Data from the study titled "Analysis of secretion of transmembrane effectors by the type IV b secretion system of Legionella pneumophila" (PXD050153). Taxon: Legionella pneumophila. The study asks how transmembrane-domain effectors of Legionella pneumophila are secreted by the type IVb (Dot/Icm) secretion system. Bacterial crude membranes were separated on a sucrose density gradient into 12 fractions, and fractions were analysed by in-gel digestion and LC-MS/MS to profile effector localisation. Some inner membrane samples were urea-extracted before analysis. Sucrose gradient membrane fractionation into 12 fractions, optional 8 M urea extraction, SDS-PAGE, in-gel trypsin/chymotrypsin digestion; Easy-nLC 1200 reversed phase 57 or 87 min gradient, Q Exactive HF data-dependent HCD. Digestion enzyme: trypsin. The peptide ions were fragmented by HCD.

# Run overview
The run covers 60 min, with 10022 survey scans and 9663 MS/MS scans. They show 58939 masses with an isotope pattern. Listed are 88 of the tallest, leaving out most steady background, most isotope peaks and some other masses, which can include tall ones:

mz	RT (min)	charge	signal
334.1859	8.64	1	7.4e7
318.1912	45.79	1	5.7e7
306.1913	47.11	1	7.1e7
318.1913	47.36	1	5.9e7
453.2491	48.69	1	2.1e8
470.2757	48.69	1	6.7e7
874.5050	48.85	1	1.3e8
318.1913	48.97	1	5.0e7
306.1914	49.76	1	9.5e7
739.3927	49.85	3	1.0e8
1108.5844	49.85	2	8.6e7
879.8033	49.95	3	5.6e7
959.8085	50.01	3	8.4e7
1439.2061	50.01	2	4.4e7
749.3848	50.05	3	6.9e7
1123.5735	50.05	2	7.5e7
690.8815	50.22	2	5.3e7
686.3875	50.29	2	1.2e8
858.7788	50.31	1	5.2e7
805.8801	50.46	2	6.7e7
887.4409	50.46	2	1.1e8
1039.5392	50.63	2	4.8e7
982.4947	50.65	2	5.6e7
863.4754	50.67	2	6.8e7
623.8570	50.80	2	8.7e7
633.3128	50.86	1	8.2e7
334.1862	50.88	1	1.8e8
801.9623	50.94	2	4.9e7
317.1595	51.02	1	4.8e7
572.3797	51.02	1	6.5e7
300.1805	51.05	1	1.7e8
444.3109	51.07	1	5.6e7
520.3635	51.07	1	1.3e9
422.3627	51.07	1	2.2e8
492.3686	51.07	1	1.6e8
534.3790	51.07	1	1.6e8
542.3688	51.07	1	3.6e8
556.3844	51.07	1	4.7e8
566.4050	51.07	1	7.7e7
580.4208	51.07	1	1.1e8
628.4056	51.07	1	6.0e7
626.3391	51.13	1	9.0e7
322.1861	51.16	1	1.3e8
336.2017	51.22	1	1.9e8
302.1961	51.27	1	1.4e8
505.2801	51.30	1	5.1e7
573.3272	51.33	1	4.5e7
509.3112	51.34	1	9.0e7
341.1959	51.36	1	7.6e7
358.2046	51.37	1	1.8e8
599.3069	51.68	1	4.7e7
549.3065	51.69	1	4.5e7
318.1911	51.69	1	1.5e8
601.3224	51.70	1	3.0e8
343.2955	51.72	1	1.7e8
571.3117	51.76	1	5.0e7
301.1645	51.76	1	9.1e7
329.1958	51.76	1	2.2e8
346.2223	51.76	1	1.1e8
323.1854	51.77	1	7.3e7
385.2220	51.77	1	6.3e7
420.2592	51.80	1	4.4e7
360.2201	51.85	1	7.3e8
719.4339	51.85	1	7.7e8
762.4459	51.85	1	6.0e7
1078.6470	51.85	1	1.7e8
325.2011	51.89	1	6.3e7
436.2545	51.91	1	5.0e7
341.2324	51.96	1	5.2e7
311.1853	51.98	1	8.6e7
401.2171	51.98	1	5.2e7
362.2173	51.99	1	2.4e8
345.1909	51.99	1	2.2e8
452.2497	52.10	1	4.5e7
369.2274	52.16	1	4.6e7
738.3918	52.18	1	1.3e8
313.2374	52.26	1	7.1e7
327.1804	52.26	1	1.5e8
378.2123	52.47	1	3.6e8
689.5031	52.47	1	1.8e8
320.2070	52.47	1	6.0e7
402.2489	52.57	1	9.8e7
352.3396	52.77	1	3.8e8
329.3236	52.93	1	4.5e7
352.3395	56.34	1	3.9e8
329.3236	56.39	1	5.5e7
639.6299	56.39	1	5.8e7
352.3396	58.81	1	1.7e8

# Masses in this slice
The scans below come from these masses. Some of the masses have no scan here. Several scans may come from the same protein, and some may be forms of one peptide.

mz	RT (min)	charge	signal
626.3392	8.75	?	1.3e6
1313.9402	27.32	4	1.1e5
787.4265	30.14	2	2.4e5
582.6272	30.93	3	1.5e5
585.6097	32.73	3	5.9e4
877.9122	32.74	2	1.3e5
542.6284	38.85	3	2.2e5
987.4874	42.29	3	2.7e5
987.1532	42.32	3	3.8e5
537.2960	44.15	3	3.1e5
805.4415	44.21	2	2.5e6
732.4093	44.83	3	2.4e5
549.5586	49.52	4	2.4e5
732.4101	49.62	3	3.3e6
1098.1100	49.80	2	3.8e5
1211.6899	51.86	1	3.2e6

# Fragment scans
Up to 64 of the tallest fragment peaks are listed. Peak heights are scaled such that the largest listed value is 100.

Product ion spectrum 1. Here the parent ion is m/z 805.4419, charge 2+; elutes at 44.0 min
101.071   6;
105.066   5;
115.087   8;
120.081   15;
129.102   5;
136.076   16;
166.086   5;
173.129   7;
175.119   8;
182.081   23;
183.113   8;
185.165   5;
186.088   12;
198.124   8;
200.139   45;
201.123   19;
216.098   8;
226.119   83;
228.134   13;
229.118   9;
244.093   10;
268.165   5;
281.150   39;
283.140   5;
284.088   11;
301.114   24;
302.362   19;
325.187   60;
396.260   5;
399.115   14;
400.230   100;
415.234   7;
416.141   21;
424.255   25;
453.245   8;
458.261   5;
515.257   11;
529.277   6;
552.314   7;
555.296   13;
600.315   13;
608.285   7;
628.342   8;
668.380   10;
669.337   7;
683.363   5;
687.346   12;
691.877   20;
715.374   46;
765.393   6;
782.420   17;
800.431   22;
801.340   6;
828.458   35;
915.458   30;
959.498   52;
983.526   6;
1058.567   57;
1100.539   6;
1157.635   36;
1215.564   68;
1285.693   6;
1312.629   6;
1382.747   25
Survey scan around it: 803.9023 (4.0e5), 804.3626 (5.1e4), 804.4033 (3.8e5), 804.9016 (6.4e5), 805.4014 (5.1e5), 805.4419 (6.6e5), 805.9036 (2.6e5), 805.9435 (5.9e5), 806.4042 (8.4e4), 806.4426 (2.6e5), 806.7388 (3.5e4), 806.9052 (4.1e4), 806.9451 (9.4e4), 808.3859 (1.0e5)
Fragment assignments: immonium Q (101.071), internal-IS-CO (173.129), y1 (175.119), internal-IS-H2O (183.113), internal-PQ-CO (198.124), a2 (200.139), internal-IS (201.123), internal-PQ (226.119), b2 (228.134), internal-ID (229.118), b3 (325.187), y3 (400.230), internal-PQVV (424.255), b4 (453.245), y4 (515.257), b5 (552.314), internal-PQVVM (555.296), y5 (628.342), internal-PQVVMI (668.380), y12-NH3++ (683.363), y12++ (691.877), y6 (715.374), b7-NH3 (765.393), b7 (782.420), y7 (828.458), y8 (959.498), y9 (1058.567), y10 (1157.635), y11 (1285.693), y12 (1382.747)
Rank 1: NLPQVVMISIDPQR, probability 0.99
From: SCO family protein (JBK99_08200, A0A129L5N8)

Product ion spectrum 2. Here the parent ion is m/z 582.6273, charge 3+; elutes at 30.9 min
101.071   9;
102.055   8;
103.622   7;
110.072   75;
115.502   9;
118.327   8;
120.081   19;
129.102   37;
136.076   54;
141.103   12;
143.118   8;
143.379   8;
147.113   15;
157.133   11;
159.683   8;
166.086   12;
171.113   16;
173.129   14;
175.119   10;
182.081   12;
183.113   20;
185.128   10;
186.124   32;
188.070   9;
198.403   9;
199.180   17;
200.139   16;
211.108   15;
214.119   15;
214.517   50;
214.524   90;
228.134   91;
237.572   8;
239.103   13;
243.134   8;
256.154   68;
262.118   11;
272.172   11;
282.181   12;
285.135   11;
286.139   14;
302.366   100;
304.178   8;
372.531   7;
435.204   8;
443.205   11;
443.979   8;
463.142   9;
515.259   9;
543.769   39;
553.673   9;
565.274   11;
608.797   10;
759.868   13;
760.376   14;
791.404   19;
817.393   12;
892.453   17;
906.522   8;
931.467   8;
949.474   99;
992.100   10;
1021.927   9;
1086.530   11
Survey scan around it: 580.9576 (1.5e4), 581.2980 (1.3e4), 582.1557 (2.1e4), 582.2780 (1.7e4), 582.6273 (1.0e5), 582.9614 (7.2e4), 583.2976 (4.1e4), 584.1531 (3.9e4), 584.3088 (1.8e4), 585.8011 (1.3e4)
Fragment assignments: immonium E (102.055), immonium H (110.072), immonium F (120.081), immonium Y (136.076), y1 (175.119), a2 (200.139), b2-NH3 (211.108), b2 (228.134), y2 (272.172), internal-VAD (286.139), internal-FHGT (443.205), y4 (515.259), y9++ (543.769), y10-NH3++ (608.797), y13++ (759.868), y13++ iso1 (760.376), y6 (791.404), y7 (892.453), y8-H2O (931.467), y8 (949.474), y9 (1086.530)
Rank 1: INVADFHGTYLENPR, probability 0.99
From: SCO family protein (JBK99_08200, A0A129L5N8)

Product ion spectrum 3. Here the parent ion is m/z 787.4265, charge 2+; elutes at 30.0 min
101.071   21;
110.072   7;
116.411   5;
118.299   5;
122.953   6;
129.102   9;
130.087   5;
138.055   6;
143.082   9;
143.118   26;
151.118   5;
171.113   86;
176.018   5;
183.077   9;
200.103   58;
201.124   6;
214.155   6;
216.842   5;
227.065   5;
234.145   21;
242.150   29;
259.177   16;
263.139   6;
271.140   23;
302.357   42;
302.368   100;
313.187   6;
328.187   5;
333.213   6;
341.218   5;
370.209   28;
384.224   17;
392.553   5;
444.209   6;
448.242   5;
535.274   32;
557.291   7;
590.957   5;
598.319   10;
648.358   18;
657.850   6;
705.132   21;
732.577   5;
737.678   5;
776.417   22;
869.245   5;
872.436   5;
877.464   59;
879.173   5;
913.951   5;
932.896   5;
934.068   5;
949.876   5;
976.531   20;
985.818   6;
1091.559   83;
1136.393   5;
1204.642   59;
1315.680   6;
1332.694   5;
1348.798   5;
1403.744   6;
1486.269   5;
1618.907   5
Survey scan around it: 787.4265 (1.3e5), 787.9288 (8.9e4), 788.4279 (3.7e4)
Fragment assignments: immonium Q (101.071), y1-H2O (129.102), y1-NH3 (130.087), internal-AA (143.082), a2 (143.118), b2 (171.113), internal-AQ (200.103), internal-VT (201.124), a3 (214.155), y2 (234.145), b3 (242.150), internal-AAQ (271.140), internal-AQL (313.187), internal-LDV (328.187), y3 (333.213), b4 (370.209), internal-AAQL (384.224), internal-DVTQ (444.209), y4 (448.242), y5 (535.274), b6 (598.319), y6 (648.358), y12-H2O++ (657.850), y7 (776.417), y8 (877.464), y9 (976.531), y10 (1091.559), y11 (1204.642), y12-NH3 (1315.680), y12 (1332.694), y13 (1403.744)
Rank 1: VAAQLDVTQISDVSK, probability 0.99
From: Electron transfer flavoprotein subunit alpha (JBJ86_05300, A0AAN5T0P6)

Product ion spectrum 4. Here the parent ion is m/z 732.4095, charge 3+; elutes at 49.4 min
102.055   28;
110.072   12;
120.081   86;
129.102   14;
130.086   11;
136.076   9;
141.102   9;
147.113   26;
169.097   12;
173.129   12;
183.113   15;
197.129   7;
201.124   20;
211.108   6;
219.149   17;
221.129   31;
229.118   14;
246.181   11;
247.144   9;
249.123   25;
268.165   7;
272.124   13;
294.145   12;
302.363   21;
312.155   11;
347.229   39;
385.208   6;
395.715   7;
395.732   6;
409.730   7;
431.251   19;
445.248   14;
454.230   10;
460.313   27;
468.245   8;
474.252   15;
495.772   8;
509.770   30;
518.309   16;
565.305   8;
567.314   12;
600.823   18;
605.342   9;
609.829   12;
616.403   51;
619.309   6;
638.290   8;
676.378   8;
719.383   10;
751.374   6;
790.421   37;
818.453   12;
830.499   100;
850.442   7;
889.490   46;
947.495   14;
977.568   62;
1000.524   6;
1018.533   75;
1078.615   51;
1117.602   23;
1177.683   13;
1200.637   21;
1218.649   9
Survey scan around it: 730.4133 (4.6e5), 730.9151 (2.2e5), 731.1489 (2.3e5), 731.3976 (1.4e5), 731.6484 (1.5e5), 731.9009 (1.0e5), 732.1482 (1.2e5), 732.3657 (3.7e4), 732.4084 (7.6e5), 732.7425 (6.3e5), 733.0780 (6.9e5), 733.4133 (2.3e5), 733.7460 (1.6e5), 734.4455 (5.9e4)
Fragment assignments: immonium E (102.055), immonium H (110.072), immonium F (120.081), y1-H2O (129.102), y1-NH3 (130.086), a2 (141.102), y1 (147.113), b2 (169.097), internal-VT-CO (173.129), internal-VT-H2O (183.113), internal-PV (197.129), internal-VT (201.124), internal-VE-H2O (211.108), internal-FV-CO (219.149), internal-TF-CO (221.129), internal-VE (229.118), y2 (246.181), internal-FV (247.144), internal-TF (249.123), b3 (268.165), internal-VDG (272.124), y3 (347.229), internal-DGVI (385.208), b8++ (395.715), b9++ (445.248), y4 (460.313), b10++ (509.770), b5 (518.309), b12-H2O++ (600.823), b6 (605.342), b12++ (609.829), y6 (616.403), b7 (676.378), b8 (790.421), y8 (830.499), b9 (889.490), y9 (977.568), b10-H2O (1000.524), b10 (1018.533), y10 (1078.615), b11 (1117.602), y11 (1177.683), b12-H2O (1200.637), b12 (1218.649)
Rank 1: APVIHSANVEVTFVDGVITVK, probability 0.99
From: Large ribosomal subunit protein uL6 (rplF, Q5ZYM8)

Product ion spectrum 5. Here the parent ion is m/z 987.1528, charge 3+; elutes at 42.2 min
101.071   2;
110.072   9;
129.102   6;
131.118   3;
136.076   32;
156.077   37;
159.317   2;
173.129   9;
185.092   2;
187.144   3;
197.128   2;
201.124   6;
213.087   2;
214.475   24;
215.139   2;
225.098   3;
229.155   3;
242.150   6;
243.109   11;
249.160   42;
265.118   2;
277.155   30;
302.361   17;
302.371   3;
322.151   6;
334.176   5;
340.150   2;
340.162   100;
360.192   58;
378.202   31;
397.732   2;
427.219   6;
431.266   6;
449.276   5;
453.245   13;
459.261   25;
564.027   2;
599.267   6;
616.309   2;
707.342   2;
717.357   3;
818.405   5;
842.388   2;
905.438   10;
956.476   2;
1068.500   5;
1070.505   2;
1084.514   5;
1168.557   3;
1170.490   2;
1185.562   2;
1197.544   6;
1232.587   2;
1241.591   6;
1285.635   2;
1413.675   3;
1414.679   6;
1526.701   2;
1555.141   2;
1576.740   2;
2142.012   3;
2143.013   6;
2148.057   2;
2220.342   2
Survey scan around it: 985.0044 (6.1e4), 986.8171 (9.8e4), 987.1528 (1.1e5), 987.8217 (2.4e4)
Fragment assignments: immonium H (110.072), immonium Y (136.076), y1 (156.077), internal-TV-CO (173.129), internal-PS (185.092), internal-IT-CO (187.144), internal-VP (197.128), internal-TV (201.124), internal-IT (215.139), y2-H2O (225.098), y2 (243.109), a2 (249.160), internal-TY (265.118), b2 (277.155), y3-H2O (322.151), y3 (340.162), b3-H2O (360.192), b3 (378.202), internal-PSLE (427.219), y4 (453.245), b4-H2O (459.261), internal-PSLEGD (599.267), y5 (616.309), y6 (717.357), y7 (818.405), y8 (905.438), y9 (1068.500), y10 (1197.544), y13 (1526.701)
Rank 1: YITVPSLEGDKDIETVEYSTTYIPSH as its M+2 isotope, probability 0.99
From: MFS transporter (JBJ86_04275, A0AAN5T0X4)

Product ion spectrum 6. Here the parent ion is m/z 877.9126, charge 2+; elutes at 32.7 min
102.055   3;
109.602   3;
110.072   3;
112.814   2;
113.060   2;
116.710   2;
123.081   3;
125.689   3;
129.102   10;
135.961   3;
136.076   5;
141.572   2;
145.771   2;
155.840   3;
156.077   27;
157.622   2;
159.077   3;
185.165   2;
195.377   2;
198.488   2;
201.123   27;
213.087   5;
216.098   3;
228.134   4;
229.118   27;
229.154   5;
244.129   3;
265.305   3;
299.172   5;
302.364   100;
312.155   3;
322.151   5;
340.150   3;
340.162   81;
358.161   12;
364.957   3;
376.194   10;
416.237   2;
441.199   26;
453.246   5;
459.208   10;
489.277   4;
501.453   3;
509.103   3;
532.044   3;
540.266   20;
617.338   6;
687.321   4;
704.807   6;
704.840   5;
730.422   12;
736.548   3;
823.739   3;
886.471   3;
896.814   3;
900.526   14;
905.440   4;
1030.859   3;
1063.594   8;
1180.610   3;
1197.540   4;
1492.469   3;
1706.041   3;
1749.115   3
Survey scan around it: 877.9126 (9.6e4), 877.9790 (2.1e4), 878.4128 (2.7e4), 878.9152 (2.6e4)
Fragment assignments: immonium E (102.055), immonium H (110.072), immonium Y (136.076), y1 (156.077), a2 (201.123), b2 (229.118), y3-H2O (322.151), b3-H2O (340.150), y3 (340.162), b3 (358.161), b4-H2O (441.199), y4 (453.246), b4 (459.208), b5-H2O (540.266), b6 (687.321), y8 (905.440), y10 (1197.540)
Rank 1: DIETVEYSTTYIPSH, probability 0.99
From: MFS transporter (JBJ86_04275, A0AAN5T0X4)

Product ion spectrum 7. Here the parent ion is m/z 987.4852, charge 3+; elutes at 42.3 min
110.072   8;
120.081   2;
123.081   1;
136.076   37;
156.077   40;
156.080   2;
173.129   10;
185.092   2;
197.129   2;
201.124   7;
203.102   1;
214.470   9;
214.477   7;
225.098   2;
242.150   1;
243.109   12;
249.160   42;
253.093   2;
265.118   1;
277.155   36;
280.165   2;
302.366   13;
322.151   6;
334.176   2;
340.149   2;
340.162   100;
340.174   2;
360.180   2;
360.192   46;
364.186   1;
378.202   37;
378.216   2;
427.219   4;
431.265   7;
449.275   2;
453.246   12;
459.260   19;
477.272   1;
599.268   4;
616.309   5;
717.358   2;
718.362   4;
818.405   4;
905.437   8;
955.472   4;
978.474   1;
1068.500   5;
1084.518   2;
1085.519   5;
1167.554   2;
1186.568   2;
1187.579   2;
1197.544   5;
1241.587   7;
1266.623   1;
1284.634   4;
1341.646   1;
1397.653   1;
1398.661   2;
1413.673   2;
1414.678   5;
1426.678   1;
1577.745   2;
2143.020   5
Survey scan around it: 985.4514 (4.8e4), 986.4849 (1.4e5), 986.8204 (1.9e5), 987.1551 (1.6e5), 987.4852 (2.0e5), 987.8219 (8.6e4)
Fragment assignments: immonium H (110.072), immonium Y (136.076), y1 (156.077), internal-TV-CO (173.129), internal-PS (185.092), internal-VP (197.129), internal-TV (201.124), internal-TT (203.102), y2-H2O (225.098), y2 (243.109), a2 (249.160), internal-TY (265.118), b2 (277.155), y3-H2O (322.151), y3 (340.162), b3-H2O (360.192), b3 (378.202), internal-PSLE (427.219), a4 (449.275), y4 (453.246), b4-H2O (459.260), b4 (477.272), internal-PSLEGD (599.268), y5 (616.309), y6 (717.358), y6 iso1 (718.362), y7 (818.405), y8 (905.437), y9 (1068.500), y10 (1197.544), y12 (1397.653), y12 iso1 (1398.661)
Rank 1: YITVPSLEGDKDIETVEYSTTYIPSH as its M+3 isotope, probability 0.99
From: MFS transporter (JBJ86_04275, A0AAN5T0X4)

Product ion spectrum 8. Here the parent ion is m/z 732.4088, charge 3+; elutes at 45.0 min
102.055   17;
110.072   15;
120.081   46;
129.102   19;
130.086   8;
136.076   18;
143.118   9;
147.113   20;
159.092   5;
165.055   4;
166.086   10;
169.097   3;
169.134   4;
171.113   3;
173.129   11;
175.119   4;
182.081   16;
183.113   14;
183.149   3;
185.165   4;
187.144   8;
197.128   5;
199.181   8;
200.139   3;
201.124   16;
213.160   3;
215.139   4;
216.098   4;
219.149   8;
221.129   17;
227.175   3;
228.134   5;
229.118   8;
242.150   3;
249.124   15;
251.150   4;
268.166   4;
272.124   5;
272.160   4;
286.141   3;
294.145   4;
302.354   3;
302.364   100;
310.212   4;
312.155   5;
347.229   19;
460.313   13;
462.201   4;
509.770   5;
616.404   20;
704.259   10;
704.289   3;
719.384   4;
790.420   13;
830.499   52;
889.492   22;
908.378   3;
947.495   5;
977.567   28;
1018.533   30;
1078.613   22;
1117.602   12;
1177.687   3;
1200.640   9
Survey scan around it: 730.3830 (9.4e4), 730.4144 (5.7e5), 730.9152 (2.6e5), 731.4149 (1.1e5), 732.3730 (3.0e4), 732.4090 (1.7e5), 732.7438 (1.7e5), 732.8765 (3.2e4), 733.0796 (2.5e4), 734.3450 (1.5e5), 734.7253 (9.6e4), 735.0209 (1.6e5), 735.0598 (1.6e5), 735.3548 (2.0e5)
The same precursor as scan 4, but 4 min earlier. Shared peaks include that scan's y1, y3, y4, y6, y8, y9, y10 and y11.
Fragment assignments: immonium E (102.055), immonium H (110.072), immonium F (120.081), y1-H2O (129.102), y1-NH3 (130.086), y1 (147.113), b2 (169.097), internal-PV-CO (169.134), internal-VT-CO (173.129), internal-VT-H2O (183.113), internal-VI-CO (185.165), internal-IT-CO (187.144), internal-PV (197.128), internal-VT (201.124), internal-VI (213.160), internal-IT (215.139), internal-TF-CO (221.129), internal-VE (229.118), internal-TF (249.124), internal-IH (251.150), b3 (268.166), internal-VDG (272.124), internal-PVI (310.212), y3 (347.229), y4 (460.313), b10++ (509.770), y6 (616.404), b8 (790.420), y8 (830.499), b9 (889.492), y9 (977.567), b10 (1018.533), y10 (1078.613), b11 (1117.602), y11 (1177.687), b12-H2O (1200.640)
Rank 1: APVIHSANVEVTFVDGVITVK, probability 0.98
From: Large ribosomal subunit protein uL6 (rplF, Q5ZYM8)

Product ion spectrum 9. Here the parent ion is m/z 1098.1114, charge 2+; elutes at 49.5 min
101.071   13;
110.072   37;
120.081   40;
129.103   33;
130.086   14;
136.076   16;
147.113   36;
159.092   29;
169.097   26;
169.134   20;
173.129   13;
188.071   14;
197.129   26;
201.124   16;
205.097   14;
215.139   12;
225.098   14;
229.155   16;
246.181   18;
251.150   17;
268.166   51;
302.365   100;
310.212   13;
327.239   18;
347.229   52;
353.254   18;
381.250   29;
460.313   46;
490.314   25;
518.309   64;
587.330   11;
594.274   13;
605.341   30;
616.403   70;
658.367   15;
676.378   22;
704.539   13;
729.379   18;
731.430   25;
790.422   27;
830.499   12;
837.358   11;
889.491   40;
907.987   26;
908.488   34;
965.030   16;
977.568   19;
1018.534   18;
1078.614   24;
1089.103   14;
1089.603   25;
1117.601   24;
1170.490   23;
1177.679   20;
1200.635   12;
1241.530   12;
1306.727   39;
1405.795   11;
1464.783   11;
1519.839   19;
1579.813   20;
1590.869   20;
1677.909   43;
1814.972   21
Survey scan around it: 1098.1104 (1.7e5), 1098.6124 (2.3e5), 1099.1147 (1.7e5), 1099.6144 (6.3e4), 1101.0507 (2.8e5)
The same neutral mass as scan 4, in a different charge state and at about the same time. The peaks in common include that scan's y2, y3, y4, y6, y8, y9, y10 and y11.
Fragment assignments: immonium H (110.072), immonium F (120.081), y1-H2O (129.103), y1-NH3 (130.086), y1 (147.113), b2 (169.097), internal-PV-CO (169.134), internal-VT-CO (173.129), internal-PV (197.129), internal-VT (201.124), internal-IT (215.139), internal-HS (225.098), y2-NH3 (229.155), y2 (246.181), internal-IH (251.150), b3 (268.166), internal-PVI (310.212), y3 (347.229), a4 (353.254), b4 (381.250), y4 (460.313), a5 (490.314), b5 (518.309), b6-H2O (587.330), b6 (605.341), y6 (616.403), b7-H2O (658.367), b7 (676.378), y7 (731.430), b8 (790.422), y8 (830.499), b9 (889.491), y17++ (907.987), y17++ iso1 (908.488), y9 (977.568), b10 (1018.534), y10 (1078.614), precursor-H2O++ (1089.103), precursor-NH3++ (1089.603), b11 (1117.601), y11 (1177.679), b12-H2O (1200.635), y12 (1306.727), y13 (1405.795), b14 (1464.783), y14 (1519.839), b15 (1579.813), y15 (1590.869), y16 (1677.909), y17 (1814.972)
Rank 1: APVIHSANVEVTFVDGVITVK, probability 0.99
From: Large ribosomal subunit protein uL6 (rplF, Q5ZYM8)

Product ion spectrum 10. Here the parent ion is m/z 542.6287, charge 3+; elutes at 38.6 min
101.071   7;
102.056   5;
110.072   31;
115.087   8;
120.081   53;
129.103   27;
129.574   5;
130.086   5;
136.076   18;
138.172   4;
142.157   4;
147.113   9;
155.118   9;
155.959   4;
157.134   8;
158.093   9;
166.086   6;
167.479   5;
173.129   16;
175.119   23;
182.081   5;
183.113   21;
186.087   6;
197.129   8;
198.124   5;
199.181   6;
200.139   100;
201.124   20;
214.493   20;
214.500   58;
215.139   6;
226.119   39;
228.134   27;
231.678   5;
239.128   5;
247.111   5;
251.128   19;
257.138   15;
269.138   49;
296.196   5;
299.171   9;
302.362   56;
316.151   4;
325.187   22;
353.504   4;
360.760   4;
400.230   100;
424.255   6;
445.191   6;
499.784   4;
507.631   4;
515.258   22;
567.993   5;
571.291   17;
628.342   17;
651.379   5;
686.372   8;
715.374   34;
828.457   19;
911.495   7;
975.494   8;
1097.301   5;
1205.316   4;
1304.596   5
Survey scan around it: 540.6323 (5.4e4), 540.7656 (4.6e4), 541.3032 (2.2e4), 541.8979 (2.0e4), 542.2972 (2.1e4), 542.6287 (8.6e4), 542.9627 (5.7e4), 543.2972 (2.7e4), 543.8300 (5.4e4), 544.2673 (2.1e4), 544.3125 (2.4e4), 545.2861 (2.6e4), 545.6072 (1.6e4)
Compared with scan 1, the neutral mass is about 16.00 Da heavier. Shared peaks include that scan's b2, b3, y1, y3, y4, y5, y6 and y7. Shifted by that mass: scan 1's y8 to 975.494.
Fragment assignments: immonium Q (101.071), y1-NH3 (158.093), y1 (175.119), a2 (200.139), b2 (228.134), internal-SID (316.151), b3 (325.187), y3 (400.230), internal-PQVV (424.255), y4 (515.258), internal-PQVVM(+15.99) (571.291), y5 (628.342), b6 (651.379), y6 (715.374), y7 (828.457), b8 (911.495), y8 (975.494)
Rank 1: NLPQVVM(+15.99)ISIDPQR, probability 0.98
From: SCO family protein (JBK99_08200, A0A129L5N8)

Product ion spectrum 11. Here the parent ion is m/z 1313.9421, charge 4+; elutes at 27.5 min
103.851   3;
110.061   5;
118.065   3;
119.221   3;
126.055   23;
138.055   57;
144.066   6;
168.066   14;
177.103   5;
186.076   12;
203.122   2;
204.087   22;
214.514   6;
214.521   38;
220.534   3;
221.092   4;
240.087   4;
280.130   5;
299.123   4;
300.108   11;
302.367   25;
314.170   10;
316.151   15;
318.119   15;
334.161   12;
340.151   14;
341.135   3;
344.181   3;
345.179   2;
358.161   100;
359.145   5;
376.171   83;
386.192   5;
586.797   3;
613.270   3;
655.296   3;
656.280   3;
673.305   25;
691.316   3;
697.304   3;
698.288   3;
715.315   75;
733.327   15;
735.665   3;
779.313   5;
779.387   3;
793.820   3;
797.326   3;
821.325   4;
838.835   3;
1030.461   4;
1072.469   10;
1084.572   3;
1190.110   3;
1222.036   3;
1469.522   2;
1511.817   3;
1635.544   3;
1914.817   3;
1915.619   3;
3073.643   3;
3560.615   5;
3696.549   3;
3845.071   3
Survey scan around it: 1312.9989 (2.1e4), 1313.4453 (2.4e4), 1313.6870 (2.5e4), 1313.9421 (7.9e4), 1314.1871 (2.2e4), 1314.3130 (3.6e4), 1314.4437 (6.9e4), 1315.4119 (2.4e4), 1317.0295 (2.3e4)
Fragment assignments: no assignments
Rank 1: unassigned

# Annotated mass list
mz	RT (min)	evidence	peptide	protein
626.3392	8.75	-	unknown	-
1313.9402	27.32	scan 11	unknown	-
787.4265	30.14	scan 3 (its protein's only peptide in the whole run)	VAAQLDVTQISDVSK	Electron transfer flavoprotein subunit alpha (A0AAN5T0P6) (rests on one peptide)
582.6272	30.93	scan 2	INVADFHGTYLENPR	SCO family protein (A0A129L5N8)
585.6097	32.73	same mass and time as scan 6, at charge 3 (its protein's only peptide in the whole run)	DIETVEYSTTYIPSH	MFS transporter (A0AAN5T0X4) (rests on one peptide)
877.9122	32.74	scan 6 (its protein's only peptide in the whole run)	DIETVEYSTTYIPSH	MFS transporter (A0AAN5T0X4) (rests on one peptide)
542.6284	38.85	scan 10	NLPQVVM(+15.99)ISIDPQR	SCO family protein (A0A129L5N8)
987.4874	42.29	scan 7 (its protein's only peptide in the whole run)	YITVPSLEGDKDIETVEYSTTYIPSH as its M+3 isotope	MFS transporter (A0AAN5T0X4) (rests on one peptide)
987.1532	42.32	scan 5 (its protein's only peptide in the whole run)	YITVPSLEGDKDIETVEYSTTYIPSH as its M+2 isotope	MFS transporter (A0AAN5T0X4) (rests on one peptide)
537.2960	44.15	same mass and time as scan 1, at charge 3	NLPQVVMISIDPQR	SCO family protein (A0A129L5N8)
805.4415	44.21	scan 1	NLPQVVMISIDPQR	SCO family protein (A0A129L5N8)
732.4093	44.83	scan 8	APVIHSANVEVTFVDGVITVK	rplF
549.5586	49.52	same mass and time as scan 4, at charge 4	APVIHSANVEVTFVDGVITVK	rplF
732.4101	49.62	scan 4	APVIHSANVEVTFVDGVITVK	rplF
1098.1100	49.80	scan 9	APVIHSANVEVTFVDGVITVK	rplF
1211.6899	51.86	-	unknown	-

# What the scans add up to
- Scans 1, 2 and 10: 2 peptides of SCO family protein (JBK99_08200, A0A129L5N8). These scans cover residues 36-50 and 109-122 of its 213 residues.
- Scans 5, 6 and 7: 2 peptides of MFS transporter (JBJ86_04275, A0AAN5T0X4). These scans cover residues 475-500 of its 500 residues.